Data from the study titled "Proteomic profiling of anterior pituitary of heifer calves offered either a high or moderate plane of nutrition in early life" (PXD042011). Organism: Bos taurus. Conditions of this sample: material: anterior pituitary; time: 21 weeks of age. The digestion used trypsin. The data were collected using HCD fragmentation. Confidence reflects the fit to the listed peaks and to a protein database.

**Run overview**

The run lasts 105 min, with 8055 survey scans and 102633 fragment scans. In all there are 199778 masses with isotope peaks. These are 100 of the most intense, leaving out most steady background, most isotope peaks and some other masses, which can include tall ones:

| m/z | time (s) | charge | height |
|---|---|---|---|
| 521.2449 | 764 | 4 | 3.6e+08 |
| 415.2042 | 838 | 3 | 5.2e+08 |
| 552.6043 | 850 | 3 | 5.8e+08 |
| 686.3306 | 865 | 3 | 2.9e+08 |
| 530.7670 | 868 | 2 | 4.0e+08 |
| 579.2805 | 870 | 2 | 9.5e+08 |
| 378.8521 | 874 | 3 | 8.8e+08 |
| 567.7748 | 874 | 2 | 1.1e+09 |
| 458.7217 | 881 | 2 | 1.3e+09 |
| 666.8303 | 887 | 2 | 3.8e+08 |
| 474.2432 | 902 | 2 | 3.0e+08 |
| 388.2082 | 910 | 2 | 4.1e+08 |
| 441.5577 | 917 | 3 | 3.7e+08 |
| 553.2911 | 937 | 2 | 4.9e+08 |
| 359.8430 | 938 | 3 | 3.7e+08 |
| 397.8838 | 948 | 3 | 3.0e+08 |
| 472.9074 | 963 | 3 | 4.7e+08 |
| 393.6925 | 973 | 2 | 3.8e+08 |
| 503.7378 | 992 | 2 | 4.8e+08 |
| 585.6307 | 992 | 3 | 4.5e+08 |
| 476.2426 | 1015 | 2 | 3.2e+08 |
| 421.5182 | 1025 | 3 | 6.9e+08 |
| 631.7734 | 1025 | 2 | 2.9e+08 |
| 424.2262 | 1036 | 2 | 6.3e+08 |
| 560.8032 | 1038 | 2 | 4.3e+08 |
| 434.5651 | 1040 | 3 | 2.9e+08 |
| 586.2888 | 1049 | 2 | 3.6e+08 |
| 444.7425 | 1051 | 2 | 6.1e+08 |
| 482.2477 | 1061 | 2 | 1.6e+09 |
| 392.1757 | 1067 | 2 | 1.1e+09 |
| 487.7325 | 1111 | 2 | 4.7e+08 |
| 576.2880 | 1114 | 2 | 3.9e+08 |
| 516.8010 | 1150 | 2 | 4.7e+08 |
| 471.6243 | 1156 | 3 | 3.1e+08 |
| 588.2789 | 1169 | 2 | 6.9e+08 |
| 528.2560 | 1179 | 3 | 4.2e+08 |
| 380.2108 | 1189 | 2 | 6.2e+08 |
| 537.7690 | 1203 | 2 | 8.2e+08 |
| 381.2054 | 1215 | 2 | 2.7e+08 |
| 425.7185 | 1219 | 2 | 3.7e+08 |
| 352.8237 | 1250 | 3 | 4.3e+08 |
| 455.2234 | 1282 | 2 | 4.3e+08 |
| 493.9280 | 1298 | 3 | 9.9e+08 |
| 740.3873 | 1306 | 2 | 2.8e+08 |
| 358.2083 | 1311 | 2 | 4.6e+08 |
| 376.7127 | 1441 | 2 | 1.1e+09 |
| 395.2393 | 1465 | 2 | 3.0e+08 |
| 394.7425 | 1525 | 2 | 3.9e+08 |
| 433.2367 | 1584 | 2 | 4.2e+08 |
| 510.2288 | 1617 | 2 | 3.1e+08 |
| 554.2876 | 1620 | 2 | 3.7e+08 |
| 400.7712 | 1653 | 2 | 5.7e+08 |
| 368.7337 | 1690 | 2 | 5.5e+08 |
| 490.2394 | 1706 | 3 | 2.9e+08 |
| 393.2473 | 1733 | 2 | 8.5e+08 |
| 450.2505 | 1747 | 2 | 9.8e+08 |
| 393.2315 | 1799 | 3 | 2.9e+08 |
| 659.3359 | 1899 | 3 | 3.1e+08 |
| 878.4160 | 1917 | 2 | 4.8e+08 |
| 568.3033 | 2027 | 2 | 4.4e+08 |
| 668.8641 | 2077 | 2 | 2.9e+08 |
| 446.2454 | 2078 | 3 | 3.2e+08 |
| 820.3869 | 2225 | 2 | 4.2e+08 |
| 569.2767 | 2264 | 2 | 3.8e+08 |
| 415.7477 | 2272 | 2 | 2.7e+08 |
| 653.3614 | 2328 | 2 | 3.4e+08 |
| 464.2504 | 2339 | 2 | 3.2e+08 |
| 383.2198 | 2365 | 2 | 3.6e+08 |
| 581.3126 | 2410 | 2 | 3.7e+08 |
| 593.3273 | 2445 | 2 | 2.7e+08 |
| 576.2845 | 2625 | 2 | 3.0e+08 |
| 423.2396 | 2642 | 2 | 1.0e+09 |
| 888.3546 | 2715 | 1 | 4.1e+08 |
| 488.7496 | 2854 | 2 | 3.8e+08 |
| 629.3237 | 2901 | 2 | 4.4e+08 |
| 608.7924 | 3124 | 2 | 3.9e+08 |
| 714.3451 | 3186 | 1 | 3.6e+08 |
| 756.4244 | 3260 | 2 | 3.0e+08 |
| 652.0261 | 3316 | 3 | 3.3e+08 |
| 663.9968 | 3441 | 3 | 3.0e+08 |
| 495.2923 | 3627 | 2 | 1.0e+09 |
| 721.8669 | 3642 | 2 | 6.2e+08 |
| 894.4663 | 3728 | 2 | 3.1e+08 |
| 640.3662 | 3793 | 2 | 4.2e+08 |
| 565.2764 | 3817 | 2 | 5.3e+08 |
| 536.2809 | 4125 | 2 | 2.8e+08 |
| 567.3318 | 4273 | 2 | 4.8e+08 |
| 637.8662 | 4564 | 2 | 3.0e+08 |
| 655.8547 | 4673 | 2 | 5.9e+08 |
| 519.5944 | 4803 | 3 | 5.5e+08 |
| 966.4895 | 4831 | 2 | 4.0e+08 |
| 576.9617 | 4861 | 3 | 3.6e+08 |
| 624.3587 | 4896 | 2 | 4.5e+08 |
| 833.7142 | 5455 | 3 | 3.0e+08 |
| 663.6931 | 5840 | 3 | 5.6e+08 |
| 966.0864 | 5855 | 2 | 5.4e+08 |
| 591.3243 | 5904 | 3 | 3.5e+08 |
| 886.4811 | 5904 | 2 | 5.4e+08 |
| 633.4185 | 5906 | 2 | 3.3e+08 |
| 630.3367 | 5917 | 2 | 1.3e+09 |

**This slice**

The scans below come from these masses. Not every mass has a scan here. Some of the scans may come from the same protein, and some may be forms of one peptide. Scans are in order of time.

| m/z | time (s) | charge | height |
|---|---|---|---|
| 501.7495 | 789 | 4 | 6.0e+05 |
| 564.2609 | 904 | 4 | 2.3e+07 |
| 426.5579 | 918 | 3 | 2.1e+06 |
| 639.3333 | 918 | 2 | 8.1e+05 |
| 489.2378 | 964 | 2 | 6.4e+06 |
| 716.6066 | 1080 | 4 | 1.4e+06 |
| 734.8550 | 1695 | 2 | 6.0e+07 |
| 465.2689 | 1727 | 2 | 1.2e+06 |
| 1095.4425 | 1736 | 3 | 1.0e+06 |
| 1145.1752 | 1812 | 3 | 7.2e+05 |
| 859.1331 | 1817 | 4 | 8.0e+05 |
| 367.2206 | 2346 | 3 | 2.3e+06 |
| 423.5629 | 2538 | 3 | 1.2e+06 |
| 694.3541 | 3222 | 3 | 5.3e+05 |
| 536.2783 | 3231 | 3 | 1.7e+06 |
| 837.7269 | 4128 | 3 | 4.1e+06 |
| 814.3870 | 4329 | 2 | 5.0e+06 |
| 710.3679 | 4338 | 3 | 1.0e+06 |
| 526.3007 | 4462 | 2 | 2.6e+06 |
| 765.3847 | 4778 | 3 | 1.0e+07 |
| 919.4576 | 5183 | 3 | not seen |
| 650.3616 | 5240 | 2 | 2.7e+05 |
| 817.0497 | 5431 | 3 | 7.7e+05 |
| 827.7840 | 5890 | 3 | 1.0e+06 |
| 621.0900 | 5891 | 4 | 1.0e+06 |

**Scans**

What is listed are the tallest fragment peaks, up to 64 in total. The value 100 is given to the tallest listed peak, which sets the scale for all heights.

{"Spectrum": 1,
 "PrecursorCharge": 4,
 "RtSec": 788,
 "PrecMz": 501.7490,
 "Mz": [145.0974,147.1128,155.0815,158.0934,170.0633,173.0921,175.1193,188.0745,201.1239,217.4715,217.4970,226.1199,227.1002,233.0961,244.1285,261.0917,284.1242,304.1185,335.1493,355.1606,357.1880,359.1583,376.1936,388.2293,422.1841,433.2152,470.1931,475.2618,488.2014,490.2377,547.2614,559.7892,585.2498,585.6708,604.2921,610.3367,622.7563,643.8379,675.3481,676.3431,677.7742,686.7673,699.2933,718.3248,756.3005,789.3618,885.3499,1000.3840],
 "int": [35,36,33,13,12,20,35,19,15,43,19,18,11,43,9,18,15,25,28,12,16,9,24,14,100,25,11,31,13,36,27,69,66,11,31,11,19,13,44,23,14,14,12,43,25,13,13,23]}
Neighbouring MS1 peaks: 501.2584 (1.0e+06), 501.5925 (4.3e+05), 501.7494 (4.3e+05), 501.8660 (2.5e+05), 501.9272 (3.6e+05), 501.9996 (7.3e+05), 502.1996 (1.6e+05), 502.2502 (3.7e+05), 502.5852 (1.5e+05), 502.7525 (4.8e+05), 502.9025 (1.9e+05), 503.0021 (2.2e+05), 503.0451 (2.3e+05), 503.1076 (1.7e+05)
Explained peaks: 175.1193 = y1 +R | 376.1936 = y4 +GGS | 433.2152 = y5 +G | 490.2377 = y6 +G | 547.2614 = y7 +G | 718.3248 = y10 +GGG | 789.3618 = y11 +A | 357.1880 = b3 +RAE | 559.7892 = b11^2+ | 643.8379 = b13^2+ +PA | 158.0934 = y1-17 | 226.1199 = int. APG | 355.1606 = int. EAPG
Best match: RAEPPGREAPGPAGGGGGGGGSR
Match confidence: high, 90%
Alternative assignments: nothing close
Probable second peptide in the scan: MEDKDEGNYSC(cam)R, 3+, precursor 501.87. Ions: 261.0917 = b2 | 335.1493 = y2 | 422.1841 = y3 | 585.2498 = y4 | 699.2933 = y5 | 885.3499 = y7 | 1000.3840 = y8

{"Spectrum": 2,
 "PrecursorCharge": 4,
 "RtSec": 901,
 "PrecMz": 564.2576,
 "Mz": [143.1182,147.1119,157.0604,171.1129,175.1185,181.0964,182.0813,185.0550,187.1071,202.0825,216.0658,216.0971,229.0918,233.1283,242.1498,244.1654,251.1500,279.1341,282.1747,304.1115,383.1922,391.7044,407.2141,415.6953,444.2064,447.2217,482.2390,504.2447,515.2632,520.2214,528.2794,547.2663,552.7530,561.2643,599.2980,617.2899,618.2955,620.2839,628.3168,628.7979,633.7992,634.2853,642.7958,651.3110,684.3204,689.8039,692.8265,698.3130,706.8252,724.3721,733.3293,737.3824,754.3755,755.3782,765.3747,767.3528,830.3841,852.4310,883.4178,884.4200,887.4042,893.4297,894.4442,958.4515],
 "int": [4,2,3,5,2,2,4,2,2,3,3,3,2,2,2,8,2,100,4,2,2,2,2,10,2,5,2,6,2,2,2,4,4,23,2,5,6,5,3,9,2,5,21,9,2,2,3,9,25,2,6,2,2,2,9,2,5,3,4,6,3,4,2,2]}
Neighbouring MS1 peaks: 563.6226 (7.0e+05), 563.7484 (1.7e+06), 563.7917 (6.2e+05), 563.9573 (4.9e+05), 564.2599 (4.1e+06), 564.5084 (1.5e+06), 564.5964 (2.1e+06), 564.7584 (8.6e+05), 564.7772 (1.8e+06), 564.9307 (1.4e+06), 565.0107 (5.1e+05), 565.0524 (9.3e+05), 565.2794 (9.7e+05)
Explained peaks: 147.1119 = y1 +K | 724.3721 = y5 | 852.4310 = y6 +Q | 202.0825 = b2 +SN | 737.3824 = y12-18^2+ | 185.0550 = b2-17
Best match: SNEESSEEKGPEVQEYREK
Match confidence: low, 60%
Alternative assignments: nothing close

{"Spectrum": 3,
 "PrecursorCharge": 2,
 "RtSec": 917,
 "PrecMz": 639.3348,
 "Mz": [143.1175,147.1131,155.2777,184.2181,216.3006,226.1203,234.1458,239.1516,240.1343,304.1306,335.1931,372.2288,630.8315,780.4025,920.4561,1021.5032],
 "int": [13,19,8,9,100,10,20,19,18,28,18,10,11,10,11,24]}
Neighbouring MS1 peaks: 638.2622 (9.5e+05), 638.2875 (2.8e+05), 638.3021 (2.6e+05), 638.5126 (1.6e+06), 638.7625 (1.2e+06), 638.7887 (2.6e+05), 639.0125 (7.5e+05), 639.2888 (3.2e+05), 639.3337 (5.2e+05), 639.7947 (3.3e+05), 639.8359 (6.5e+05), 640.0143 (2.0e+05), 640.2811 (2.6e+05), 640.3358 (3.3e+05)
Explained peaks: 147.1131 = y1 +K | 234.1458 = y2 +S | 335.1931 = y3 +T | 920.4561 = y8 | 1021.5032 = y9 +T | 239.1516 = b2-18 | 240.1343 = b2-17
Best match: QKTEDEVLTSK
Match confidence: high, 95%
Alternative assignments: nothing close

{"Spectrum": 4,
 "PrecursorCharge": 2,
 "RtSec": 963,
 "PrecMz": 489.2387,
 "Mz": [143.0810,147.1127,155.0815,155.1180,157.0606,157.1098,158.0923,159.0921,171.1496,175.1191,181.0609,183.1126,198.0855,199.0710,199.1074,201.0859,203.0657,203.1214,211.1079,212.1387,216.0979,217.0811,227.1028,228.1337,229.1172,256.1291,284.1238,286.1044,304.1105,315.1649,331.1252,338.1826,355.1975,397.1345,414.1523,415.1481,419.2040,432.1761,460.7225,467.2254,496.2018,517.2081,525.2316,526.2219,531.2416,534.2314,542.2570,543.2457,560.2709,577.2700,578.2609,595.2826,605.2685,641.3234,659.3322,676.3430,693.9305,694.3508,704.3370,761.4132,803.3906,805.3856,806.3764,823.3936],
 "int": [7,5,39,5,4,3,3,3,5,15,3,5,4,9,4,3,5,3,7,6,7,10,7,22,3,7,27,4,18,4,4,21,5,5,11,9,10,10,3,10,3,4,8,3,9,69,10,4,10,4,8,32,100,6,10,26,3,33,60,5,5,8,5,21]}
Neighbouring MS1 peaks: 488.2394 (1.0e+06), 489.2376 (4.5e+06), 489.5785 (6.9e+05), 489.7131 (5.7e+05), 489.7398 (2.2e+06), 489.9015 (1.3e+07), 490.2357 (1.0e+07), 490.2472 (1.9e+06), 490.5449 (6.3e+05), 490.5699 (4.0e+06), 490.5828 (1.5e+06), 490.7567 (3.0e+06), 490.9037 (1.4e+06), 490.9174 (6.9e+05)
Explained peaks: 175.1191 = y1 +R | 338.1826 = y2 +Y | 467.2254 = y3 +E | 595.2826 = y4 +Q | 694.3508 = y5 +V | 823.3936 = y6 +E | 460.7225 = y7^2+ +P | 155.0815 = b2 +GP | 284.1238 = b3 +E | 157.1098 = y1-18 | 158.0923 = y1-17 | 577.2700 = y4-18 | 578.2609 = y4-17 | 676.3430 = y5-18 | 805.3856 = y6-18 | 256.1291 = a3
Best match: GPEVQEYR
Match confidence: very high, 99%
Alternative assignments: nothing close

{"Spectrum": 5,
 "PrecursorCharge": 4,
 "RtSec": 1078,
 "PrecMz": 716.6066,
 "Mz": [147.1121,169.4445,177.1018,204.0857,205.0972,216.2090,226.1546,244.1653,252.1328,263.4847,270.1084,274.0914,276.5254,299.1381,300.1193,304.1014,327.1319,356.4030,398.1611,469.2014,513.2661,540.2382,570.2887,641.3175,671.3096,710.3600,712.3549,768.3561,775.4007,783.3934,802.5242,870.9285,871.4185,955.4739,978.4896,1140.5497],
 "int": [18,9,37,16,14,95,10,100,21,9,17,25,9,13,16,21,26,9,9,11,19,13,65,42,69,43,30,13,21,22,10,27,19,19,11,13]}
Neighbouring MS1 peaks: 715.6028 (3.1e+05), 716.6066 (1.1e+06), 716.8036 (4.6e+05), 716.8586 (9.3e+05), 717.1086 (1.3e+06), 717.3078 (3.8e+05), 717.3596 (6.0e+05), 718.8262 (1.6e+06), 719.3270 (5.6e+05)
Explained peaks: 147.1121 = y1 +K | 244.1653 = y2 +P | 513.2661 = y5 +PGD | 570.2887 = y6 +G | 641.3175 = y7 +A | 712.3549 = y8 +A | 783.3934 = y9 +A | 955.4739 = y11 +TA | 671.3096 = b5 | 768.3561 = b6 +P | 870.9285 = b15^2+ | 226.1546 = y2-18 | 252.1328 = int. PPG | 270.1084 = int. PGD
Best match: QRQEEPPPGPQRPDQPATAAAAGPGDPK
Match confidence: high, 90%
Alternative assignments: nothing close

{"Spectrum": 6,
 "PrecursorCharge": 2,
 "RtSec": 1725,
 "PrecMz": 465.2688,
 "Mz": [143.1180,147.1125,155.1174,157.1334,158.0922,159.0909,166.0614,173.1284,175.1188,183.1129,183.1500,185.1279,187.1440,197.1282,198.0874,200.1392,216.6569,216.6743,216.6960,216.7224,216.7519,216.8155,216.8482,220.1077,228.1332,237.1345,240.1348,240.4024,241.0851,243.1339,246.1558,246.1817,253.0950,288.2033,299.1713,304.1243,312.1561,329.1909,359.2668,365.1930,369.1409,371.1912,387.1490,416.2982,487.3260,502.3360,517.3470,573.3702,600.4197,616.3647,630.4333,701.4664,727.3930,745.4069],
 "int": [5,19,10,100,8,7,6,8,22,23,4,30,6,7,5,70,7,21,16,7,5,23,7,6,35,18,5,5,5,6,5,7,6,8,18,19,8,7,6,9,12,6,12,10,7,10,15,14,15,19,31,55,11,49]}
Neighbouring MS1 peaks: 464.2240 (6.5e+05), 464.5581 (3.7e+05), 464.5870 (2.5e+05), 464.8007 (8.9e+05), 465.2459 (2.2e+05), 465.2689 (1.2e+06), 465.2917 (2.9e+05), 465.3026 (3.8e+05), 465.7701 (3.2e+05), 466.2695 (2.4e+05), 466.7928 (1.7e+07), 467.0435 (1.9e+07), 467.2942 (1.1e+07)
Explained peaks: 147.1125 = y1 +K | 246.1817 = y2 +V | 359.2668 = y3 +L | 487.3260 = y4 +Q | 616.3647 = y5 +E | 745.4069 = y6 +E | 185.1279 = b2 +AL | 727.3930 = y6-18 | 157.1334 = a2 | 369.1409 = int. EEQ-18 | 371.1912 = int. EQL | 387.1490 = int. EEQ
Best match: ALEEQLVK
Match confidence: very high, 99%
Alternative assignments: nothing close
Probable second peptide in the scan: NLAITLRK, 2+, precursor 464.80. Ions: 228.1332 = b2 | 299.1713 = b3 | 416.2982 = y3 | 517.3470 = y4 | 701.4664 = y6

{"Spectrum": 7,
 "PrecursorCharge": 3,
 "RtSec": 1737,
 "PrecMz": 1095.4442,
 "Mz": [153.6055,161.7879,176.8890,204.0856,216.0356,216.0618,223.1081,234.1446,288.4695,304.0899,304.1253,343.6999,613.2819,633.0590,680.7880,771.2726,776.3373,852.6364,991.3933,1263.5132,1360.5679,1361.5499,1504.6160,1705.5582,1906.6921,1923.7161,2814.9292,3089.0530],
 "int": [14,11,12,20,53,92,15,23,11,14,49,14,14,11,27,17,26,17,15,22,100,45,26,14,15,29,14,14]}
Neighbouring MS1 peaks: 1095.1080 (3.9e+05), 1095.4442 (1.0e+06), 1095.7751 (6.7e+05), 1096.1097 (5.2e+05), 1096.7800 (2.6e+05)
Explained peaks: 234.1446 = y2 +SK | 613.2819 = y5 +SYE | 776.3373 = y6 +Y | 1263.5132 = y13 | 1360.5679 = y14 +P | 680.7880 = y14^2+ | 1504.6160 = y16 +GS | 991.3933 = b9 | 1923.7161 = b18 | 1906.6921 = b18-17
Best match: GYNHGQGNYSSYSNSYGSPGGGGGSDYSYESK selected as M+1
Match confidence: low, 60%
Alternative assignments: nothing close

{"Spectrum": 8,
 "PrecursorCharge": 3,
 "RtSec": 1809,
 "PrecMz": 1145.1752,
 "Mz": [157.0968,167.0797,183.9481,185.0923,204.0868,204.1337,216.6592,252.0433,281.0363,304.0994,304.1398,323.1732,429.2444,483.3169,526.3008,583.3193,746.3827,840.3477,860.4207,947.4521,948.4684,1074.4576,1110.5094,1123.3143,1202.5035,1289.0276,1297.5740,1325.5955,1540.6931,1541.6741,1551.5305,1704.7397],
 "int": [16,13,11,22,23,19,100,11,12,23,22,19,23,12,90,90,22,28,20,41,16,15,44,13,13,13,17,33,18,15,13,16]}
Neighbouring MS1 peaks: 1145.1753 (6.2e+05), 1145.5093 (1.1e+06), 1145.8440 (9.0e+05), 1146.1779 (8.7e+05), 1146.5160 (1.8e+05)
Explained peaks: 204.1337 = y2 +GK | 429.2444 = y4 +PQ | 526.3008 = y5 +P | 583.3193 = y6 +G | 746.3827 = y7 +Y | 860.4207 = y8 +N | 947.4521 = y9 +S | 1110.5094 = y10 +Y | 1325.5955 = y12 +SQ | 1540.6931 = y14 +SQ | 1297.5740 = y23^2+ | 185.0923 = b2 +PS | 840.3477 = b8 | 1074.4576 = b10 +PH | 1202.5035 = b11 +Q | 167.0797 = b2-18 | 157.0968 = a2
Best match: PSYGSGYQPHQGQQQSYSQSQYSNYGPPQGK
Match confidence: high, 90%
Alternative assignments: nothing close

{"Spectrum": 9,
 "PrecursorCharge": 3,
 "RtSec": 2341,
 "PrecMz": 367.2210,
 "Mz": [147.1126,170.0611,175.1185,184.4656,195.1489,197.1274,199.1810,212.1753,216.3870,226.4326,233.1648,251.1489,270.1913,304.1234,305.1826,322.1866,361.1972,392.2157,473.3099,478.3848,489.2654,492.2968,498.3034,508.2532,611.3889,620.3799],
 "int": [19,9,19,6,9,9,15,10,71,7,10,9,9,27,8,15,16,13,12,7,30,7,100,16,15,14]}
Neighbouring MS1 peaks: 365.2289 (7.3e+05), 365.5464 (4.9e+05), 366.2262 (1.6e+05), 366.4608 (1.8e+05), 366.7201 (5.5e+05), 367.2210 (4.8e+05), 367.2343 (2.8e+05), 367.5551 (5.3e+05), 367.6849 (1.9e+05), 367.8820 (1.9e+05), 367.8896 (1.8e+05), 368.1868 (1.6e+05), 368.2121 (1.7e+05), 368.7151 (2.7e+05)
Explained peaks: 147.1126 = y1 +K | 305.1826 = y3 +GT | 392.2157 = y4 +S | 489.2654 = y5 +P | 270.1913 = b2 +LR | 498.3034 = b4 +LD | 611.3889 = b5 +L
Best match: LRLDLPSGTK
Match confidence: very high, 99%
Alternative assignments: nothing close

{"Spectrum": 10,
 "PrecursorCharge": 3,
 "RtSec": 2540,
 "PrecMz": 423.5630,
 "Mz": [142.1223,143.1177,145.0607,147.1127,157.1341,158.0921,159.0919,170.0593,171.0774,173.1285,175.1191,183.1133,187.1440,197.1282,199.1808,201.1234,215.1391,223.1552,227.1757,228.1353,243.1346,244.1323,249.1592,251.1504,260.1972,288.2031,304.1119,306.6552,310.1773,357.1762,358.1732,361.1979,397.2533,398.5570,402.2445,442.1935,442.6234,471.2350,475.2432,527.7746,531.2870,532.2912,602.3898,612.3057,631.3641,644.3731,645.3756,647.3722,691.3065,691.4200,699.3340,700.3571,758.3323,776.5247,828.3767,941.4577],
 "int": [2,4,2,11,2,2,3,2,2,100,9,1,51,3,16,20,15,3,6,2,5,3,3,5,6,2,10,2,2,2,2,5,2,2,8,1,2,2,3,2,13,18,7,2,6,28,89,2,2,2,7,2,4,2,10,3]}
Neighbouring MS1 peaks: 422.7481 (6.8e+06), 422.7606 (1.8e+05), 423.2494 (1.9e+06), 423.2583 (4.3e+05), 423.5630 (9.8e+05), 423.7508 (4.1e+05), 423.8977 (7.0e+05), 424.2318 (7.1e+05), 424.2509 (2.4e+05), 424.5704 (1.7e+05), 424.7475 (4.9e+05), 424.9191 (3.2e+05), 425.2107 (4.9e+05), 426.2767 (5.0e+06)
Explained peaks: 175.1191 = y1 +R | 361.1979 = y2 +W | 475.2432 = y3 +N | 612.3057 = y4 +H | 306.6552 = y4^2+ | 699.3340 = y5 +S | 828.3767 = y6 +E | 941.4577 = y7 +L | 471.2350 = y7^2+ | 527.7746 = y8^2+ +I | 215.1391 = b2 +TL | 158.0921 = y1-17 | 197.1282 = b2-18 | 187.1440 = a2 | 159.0919 = imm W
Best match: TLILESHNWR
Match confidence: very high, 99%
Alternative assignments: nothing close

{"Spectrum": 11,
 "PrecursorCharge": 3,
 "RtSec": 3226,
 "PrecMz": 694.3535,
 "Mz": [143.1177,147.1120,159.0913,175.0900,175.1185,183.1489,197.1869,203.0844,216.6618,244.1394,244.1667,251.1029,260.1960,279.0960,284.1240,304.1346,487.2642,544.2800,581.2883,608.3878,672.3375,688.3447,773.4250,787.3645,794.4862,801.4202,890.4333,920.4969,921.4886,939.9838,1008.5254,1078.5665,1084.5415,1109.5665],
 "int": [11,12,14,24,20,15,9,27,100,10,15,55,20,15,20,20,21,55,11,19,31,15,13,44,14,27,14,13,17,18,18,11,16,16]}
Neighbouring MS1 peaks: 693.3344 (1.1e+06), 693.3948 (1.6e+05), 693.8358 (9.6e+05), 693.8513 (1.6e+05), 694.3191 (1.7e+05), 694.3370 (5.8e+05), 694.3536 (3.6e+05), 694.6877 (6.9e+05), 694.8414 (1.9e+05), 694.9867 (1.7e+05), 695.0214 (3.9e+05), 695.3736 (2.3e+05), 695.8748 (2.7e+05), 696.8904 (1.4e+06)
Explained peaks: 175.1185 = y1 +R | 487.2642 = y5 | 244.1394 = y5^2+ | 544.2800 = y6 +G | 672.3375 = y7 +Q | 787.3645 = y8 +D | 939.9838 = y18^2+ | 203.0844 = b2 +MA | 688.3447 = b6 | 801.4202 = b7 +I | 1084.5415 = b10 +PEG | 175.0900 = a2 | 304.1346 = a3 | 284.1240 = int. PEG
Best match: MAESLRIPEGPIDQGPASGR
Match confidence: high, 90%
Alternative assignments: nothing close

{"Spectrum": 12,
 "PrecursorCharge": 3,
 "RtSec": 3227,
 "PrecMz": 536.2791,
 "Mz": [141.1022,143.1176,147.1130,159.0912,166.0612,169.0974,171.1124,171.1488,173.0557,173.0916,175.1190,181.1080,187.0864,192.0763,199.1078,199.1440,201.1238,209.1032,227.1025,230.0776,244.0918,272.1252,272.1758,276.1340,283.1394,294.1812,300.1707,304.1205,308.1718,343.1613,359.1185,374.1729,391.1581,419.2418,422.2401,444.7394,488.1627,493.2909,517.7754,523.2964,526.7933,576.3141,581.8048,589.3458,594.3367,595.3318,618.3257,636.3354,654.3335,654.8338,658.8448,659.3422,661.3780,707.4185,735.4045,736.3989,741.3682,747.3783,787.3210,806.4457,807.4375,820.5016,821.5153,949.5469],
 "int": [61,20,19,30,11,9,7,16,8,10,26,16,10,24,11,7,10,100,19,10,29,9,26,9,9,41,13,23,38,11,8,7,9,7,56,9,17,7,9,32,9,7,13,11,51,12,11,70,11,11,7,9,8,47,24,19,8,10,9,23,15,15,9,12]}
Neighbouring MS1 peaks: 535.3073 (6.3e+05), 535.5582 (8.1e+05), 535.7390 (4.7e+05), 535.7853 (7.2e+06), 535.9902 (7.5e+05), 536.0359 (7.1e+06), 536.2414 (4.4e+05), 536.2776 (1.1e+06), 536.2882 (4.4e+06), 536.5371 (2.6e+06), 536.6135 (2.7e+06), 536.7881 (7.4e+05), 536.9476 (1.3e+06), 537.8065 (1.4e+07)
Explained peaks: 175.1190 = y1 +R | 523.2964 = y4 +GYK | 594.3367 = y5 +A | 707.4185 = y6 +L | 820.5016 = y7 +I | 949.5469 = y8 +E | 654.3335 = y11^2+ +DNE | 747.3783 = y12^2+ +W | 300.1707 = b2 +IW | 787.3210 = b6 | 272.1758 = a2 | 359.1185 = int. DNE | 488.1627 = int. DNEE | 159.0912 = imm W | 654.8338 = y11^2+ 13C
Best match: IWDNEEILAGYKR
Match confidence: very high, 99%
Alternative assignments: nothing close
Probable second peptide in the scan: AHVGKPAPEFQATAVVDGAFK, 4+, precursor 535.78. Ions: 147.1130 = y1 | 209.1032 = b2 | 294.1812 = y2 | 308.1718 = b3 | 422.2401 = y4 | 493.2909 = b5 | 636.3354 = y6 | 661.3780 = b7 | 735.4045 = y7 | 806.4457 = y8

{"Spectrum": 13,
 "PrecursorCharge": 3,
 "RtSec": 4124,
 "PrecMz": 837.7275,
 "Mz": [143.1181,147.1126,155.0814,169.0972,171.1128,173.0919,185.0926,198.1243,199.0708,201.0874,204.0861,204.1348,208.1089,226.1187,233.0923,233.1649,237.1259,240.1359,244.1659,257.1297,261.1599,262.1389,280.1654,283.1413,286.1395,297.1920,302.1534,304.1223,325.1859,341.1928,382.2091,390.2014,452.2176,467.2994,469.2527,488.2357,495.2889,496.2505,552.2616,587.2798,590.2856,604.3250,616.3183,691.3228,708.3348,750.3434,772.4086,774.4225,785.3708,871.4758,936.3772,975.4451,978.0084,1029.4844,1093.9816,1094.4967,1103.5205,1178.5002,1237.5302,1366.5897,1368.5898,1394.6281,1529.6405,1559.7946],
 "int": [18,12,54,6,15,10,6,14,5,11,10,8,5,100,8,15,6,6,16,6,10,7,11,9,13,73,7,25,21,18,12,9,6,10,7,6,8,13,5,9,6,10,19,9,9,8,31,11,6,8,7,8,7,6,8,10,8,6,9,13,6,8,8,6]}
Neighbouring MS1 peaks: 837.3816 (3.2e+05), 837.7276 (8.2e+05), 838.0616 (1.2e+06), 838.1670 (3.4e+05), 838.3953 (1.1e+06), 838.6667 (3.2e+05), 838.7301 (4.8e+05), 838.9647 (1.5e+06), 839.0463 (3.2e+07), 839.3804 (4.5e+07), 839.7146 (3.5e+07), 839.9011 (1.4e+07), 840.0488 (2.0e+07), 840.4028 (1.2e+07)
Explained peaks: 147.1126 = y1 +K | 204.1348 = y2 +G | 341.1928 = y3 +H | 469.2527 = y4 +Q | 616.3183 = y5 +F | 772.4086 = y7 +GV | 871.4758 = y8 +V | 1366.5897 = y10 +SC(gsh) | 1529.6405 = y11 +Y | 1093.9816 = y18^2+ | 155.0814 = b2 +GP | 226.1187 = b3 +A | 325.1859 = b4 +V | 382.2091 = b5 +G | 495.2889 = b6 +I | 208.1089 = b3-18 | 198.1243 = a3 | 297.1920 = a4 | 467.2994 = a6 | 143.1181 = int. AV-28 | 169.0972 = int. PA | 171.1128 = int. AV | 286.1395 = int. GID
Best match: GPAVGIDLGTTYSC(gsh)VGVFQHGK
Match confidence: high, 90%
Alternative assignments: nothing close

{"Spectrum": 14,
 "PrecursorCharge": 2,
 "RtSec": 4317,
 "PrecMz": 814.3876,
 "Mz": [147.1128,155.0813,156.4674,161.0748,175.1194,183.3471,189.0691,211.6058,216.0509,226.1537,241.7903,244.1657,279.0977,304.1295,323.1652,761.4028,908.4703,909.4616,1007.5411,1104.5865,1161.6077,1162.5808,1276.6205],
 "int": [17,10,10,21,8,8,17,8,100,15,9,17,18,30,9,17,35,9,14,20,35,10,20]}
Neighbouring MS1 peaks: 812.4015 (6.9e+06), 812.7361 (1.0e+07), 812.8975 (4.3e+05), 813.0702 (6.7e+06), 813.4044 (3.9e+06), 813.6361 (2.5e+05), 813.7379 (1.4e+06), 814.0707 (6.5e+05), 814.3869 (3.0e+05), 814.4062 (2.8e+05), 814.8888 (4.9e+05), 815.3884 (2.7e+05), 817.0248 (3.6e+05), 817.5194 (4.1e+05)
Explained peaks: 147.1128 = y1 +K | 244.1657 = y2 +P | 761.4028 = y7 | 908.4703 = y8 +F | 1007.5411 = y9 +V | 1104.5865 = y10 +P | 1161.6077 = y11 +G | 189.0691 = b2 +GM | 226.1537 = y2-18 | 161.0748 = a2 | 155.0813 = int. GP | 279.0977 = int. YD
Best match: GMYDGPVFDLTSTPK
Match confidence: very high, 99%
Alternative assignments: nothing close

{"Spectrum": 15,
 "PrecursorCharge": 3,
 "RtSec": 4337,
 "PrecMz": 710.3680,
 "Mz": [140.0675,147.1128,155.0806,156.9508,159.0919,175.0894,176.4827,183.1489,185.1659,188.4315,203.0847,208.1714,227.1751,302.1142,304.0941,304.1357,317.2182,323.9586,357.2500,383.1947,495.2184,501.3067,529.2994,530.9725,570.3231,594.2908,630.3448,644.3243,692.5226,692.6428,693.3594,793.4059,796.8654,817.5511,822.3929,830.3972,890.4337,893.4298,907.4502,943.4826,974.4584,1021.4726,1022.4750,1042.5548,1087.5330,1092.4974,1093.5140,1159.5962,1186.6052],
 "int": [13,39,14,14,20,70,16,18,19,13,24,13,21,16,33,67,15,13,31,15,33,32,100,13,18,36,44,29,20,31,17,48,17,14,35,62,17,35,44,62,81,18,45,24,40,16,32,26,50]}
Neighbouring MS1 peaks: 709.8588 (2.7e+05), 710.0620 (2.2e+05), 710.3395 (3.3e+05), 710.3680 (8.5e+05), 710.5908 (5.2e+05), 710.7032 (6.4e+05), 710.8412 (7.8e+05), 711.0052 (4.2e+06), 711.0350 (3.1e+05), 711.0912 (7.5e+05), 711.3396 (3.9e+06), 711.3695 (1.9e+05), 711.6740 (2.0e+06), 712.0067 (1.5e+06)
Explained peaks: 147.1128 = y1 +K | 317.2182 = y3 +AV | 529.2994 = y5 +PD | 644.3243 = y6 +D | 830.3972 = y7 +W | 943.4826 = y8 +I | 1042.5548 = y9 +V | 974.4584 = b10 | 1087.5330 = b11 +L | 1186.6052 = b12 +V | 893.4298 = y17-17^2+ | 383.1947 = int. PDAV | 159.0919 = imm W
Best match: GRISVGSDSDLVIWDPDAVK
Match confidence: high, 90%
Alternative assignments: nothing close
Probable second peptide in the scan: DELHVVEAEAMNYEGSPIK, 3+, precursor 711.01. Ions: 357.2500 = y3 | 495.2184 = b4 | 594.2908 = b5 | 630.3448 = y6 | 693.3594 = b6 | 793.4059 = y7 | 822.3929 = b7 | 907.4502 = y8 | 1022.4750 = b9 | 1093.5140 = b10

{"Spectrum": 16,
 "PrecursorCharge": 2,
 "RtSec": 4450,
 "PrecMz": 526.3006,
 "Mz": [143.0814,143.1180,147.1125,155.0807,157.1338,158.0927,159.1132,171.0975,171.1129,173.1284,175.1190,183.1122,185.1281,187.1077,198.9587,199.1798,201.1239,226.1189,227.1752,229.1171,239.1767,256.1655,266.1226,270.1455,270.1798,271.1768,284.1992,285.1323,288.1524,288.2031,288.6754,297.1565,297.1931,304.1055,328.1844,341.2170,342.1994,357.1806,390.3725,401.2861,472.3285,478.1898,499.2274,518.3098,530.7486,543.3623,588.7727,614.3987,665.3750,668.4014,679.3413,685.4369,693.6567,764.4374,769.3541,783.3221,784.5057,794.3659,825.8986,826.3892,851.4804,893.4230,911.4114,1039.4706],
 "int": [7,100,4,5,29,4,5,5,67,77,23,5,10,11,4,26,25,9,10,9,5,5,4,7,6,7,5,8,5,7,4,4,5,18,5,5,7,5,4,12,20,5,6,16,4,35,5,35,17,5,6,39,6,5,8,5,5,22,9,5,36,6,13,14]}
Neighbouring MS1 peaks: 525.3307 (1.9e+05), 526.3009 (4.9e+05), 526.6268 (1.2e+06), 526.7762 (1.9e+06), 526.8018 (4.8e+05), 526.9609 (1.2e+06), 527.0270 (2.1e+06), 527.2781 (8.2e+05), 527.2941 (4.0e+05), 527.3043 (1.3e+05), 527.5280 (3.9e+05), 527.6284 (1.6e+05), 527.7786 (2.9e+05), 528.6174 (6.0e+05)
Explained peaks: 175.1190 = y1 +R | 518.3098 = y4 +PVF | 665.3750 = y5 +F | 764.4374 = y6 +V | 851.4804 = y7 +S | 201.1239 = b2 +TV | 288.1524 = b3 +S | 158.0927 = y1-17 | 183.1122 = b2-18 | 270.1455 = b3-18 | 173.1284 = a2
Best match: TVSVFPVFR
Match confidence: very high, 99%
Alternative assignments: nothing close
Probable second peptide in the scan: LDQPDPGAVAAAAILR, 3+, precursor 526.63. Ions: 229.1171 = b2 | 288.2031 = y2 | 401.2861 = y3 | 543.3623 = y5 | 614.3987 = y6 | 685.4369 = y7 | 784.5057 = y8 | 794.3659 = b8

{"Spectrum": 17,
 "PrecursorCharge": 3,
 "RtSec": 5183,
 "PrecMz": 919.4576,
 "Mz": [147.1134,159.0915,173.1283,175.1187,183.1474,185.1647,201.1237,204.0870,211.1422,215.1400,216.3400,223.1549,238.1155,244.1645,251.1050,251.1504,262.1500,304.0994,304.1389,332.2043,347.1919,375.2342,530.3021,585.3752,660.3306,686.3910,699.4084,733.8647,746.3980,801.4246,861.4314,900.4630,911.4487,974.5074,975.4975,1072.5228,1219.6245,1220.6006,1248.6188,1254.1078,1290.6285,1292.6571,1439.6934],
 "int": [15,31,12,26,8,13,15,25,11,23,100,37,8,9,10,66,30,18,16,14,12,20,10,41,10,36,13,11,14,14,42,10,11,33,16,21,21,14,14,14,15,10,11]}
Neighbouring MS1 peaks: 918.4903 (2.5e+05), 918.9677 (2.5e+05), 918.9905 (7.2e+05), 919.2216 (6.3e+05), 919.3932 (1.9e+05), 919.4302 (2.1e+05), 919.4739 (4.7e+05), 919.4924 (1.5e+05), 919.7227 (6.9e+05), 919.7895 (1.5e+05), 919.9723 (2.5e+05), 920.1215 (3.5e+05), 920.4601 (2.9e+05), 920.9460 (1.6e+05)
Explained peaks: 175.1187 = y1 +R | 530.3021 = y5 | 686.3910 = y7 +GV | 801.4246 = y8 +D | 1072.5228 = y11 +GDV | 1219.6245 = y12 +F | 1290.6285 = y13 +A | 251.1504 = b2 +HL | 660.3306 = b12^2+ | 733.8647 = b13^2+ +F | 332.2043 = b3-18 | 223.1549 = a2
Best match: HLVGGERDPMNLFAFGDVDGVGINAR
Match confidence: high, 90%
Alternative assignments: nothing close

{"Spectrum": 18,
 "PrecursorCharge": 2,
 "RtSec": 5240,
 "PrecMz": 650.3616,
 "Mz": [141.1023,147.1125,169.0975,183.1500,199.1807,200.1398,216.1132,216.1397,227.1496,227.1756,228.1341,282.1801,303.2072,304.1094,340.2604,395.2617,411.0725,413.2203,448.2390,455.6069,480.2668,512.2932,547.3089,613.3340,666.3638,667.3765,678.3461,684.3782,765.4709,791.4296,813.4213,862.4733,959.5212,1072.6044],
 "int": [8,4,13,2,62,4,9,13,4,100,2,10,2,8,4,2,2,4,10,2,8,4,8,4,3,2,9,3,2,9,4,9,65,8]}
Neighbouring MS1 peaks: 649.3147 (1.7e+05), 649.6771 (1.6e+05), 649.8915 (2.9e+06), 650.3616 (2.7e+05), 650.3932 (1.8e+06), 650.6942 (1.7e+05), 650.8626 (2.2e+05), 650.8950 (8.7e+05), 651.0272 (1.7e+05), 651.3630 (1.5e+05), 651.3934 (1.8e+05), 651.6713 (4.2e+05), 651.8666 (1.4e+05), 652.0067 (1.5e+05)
Explained peaks: 147.1125 = y1 +K | 678.3461 = y6 | 791.4296 = y7 +I | 862.4733 = y8 +A | 959.5212 = y9 +P | 480.2668 = y9^2+ | 1072.6044 = y10 +L | 169.0975 = b2 +AP | 216.1397 = y2-18 | 141.1023 = a2 | 282.1801 = int. LPA
Best match: APGLPAISQQTSK selected as M+2
Match confidence: very high, 99%
Alternative assignments: nothing close

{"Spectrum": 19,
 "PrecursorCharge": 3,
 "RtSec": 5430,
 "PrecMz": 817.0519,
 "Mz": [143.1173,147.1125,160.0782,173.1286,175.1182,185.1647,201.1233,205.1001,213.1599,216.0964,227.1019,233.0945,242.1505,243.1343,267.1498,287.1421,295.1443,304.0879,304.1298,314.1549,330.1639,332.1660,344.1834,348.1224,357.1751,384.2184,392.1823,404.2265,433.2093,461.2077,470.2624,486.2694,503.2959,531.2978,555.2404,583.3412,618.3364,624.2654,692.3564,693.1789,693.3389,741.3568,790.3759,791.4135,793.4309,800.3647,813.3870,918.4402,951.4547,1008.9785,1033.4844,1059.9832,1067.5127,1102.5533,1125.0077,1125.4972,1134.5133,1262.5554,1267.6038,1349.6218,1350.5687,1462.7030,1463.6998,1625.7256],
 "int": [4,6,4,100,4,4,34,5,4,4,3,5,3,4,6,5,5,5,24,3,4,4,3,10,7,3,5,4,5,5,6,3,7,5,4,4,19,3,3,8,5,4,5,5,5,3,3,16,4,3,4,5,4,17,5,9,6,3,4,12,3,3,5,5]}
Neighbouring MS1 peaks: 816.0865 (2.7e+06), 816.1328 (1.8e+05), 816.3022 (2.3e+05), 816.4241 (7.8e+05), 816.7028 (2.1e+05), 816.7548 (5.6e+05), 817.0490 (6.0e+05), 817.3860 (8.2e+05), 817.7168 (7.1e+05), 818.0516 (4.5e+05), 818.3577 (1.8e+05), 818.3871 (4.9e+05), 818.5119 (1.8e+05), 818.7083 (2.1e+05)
Explained peaks: 147.1125 = y1 +K | 618.3364 = y4 +WRE | 790.3759 = y6 +GD | 918.4402 = y8 +GA | 1033.4844 = y9 +D | 1134.5133 = y10 +T | 1262.5554 = y11 +Q | 1349.6218 = y12 +S | 1462.7030 = y13 +L | 1625.7256 = y14 +Y | 813.3870 = y14^2+ | 951.4547 = y16^2+ +LY | 1008.9785 = y17^2+ +D | 1125.0077 = y19^2+ +MT | 201.1233 = b2 +SI | 332.1660 = b3 +M | 433.2093 = b4 +T | 314.1549 = b3-18 | 173.1286 = a2 | 205.1001 = int. MT-28 | 216.0964 = int. SQ | 233.0945 = int. MT | 330.1639 = int. TDL | 348.1224 = int. MTD | 392.1823 = int. DLY | 461.2077 = int. IMTD | 555.2404 = int. DLYY | 1463.6998 = y13 13C
Best match: SIMTDLYYLSQTDGAGDWREK
Match confidence: very high, 99%
Alternative assignments: nothing close

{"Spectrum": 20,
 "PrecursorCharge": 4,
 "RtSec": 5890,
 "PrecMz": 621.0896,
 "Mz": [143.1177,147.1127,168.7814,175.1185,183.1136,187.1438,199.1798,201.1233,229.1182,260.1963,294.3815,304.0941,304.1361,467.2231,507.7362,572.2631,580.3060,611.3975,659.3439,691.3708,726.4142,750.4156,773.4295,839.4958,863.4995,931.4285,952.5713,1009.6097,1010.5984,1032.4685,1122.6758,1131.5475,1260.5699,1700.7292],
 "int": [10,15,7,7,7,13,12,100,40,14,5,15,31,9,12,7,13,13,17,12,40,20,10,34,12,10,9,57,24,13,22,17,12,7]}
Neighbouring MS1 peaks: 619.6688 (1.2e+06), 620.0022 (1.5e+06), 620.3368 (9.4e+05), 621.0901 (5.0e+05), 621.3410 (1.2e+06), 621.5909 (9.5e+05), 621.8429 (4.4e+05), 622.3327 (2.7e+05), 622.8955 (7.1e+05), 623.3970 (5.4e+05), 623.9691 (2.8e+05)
Explained peaks: 147.1127 = y1 +K | 260.1963 = y2 +I | 187.1438 = y3^2+ +L | 726.4142 = y6 +DTH | 839.4958 = y7 +L | 952.5713 = y8 +L | 1009.6097 = y9 +G | 1122.6758 = y10 +L | 229.1182 = b2 +VE | 201.1233 = a2 | 467.2231 = int. LDTH
Best match: VETELRGVC(cam)DTVLGLLDTHLIK
Match confidence: very high, 99%
Alternative assignments: nothing close

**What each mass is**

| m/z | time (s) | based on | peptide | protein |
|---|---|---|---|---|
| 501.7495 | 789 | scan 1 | RAEPPGREAPGPAGGGGGGGGSR | TRIR |
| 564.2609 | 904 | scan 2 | SNEESSEEKGPEVQEYREK (uncertain) | SFN, if the peptide is right |
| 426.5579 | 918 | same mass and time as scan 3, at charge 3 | QKTEDEVLTSK | TRIR |
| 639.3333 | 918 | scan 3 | QKTEDEVLTSK | TRIR |
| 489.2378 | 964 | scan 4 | GPEVQEYR | SFN |
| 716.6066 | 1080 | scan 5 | QRQEEPPPGPQRPDQPATAAAAGPGDPK | TRIR |
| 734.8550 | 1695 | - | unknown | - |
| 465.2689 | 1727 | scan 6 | ALEEQLVK | FUT8 |
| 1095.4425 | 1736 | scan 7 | GYNHGQGNYSSYSNSYGSPGGGGGSDYSYESK selected as M+1 (uncertain) | ILF3, if the peptide is right |
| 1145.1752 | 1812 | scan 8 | PSYGSGYQPHQGQQQSYSQSQYSNYGPPQGK | ILF3 |
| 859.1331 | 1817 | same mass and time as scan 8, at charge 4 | PSYGSGYQPHQGQQQSYSQSQYSNYGPPQGK | ILF3 |
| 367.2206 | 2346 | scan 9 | LRLDLPSGTK | NHLRC2 |
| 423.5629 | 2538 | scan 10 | TLILESHNWR | FUT8 |
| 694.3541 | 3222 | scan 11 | MAESLRIPEGPIDQGPASGR | FUT8 |
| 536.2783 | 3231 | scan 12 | IWDNEEILAGYKR | NARS |
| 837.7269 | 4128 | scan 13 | GPAVGIDLGTTYSC(gsh)VGVFQHGK | HSPA8 |
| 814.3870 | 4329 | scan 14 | GMYDGPVFDLTSTPK | DPYSL3 |
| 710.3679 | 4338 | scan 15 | GRISVGSDSDLVIWDPDAVK | DPYSL3 |
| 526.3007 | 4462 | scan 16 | TVSVFPVFR | NHLRC2 |
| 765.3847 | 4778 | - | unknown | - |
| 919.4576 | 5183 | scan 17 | HLVGGERDPMNLFAFGDVDGVGINAR | NHLRC2 |
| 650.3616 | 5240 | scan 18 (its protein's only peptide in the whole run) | APGLPAISQQTSK selected as M+2 | BUB1 (rests on one peptide) |
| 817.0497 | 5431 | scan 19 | SIMTDLYYLSQTDGAGDWREK | FUT8 |
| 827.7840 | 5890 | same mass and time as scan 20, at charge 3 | VETELRGVC(cam)DTVLGLLDTHLIK | SFN |
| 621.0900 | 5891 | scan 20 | VETELRGVC(cam)DTVLGLLDTHLIK | SFN |

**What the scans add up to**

- Scans 1, 3 and 5: 3 peptides of Telomerase RNA component interacting RNase (TRIR, F1MHW3). These scans cover residues 54-76, 128-155 and 187-197 of its 227 residues.
- Scans 4 and 20: 2 peptides of 14-3-3 protein sigma (SFN, Q0VC36). These scans cover residues 78-85 and 88-109 of its 248 residues. Scan 2 may belong here too.
- Scans 6, 10, 11 and 19: 4 peptides of Alpha-(1,6)-fucosyltransferase (FUT8, Q9N0W2). These scans cover residues 63-82, 85-92, 162-182 and 240-249 of its 575 residues.
- Scans 9, 16 and 17: 3 peptides of NHL repeat-containing protein 2 (NHLRC2, A4IF69). These scans cover residues 448-473, 565-573 and 618-627 of its 726 residues.
- Scans 14 and 15: 2 peptides of DPYSL3 protein (DPYSL3, A7MBI5). These scans cover residues 513-532 and 611-625 of its 684 residues.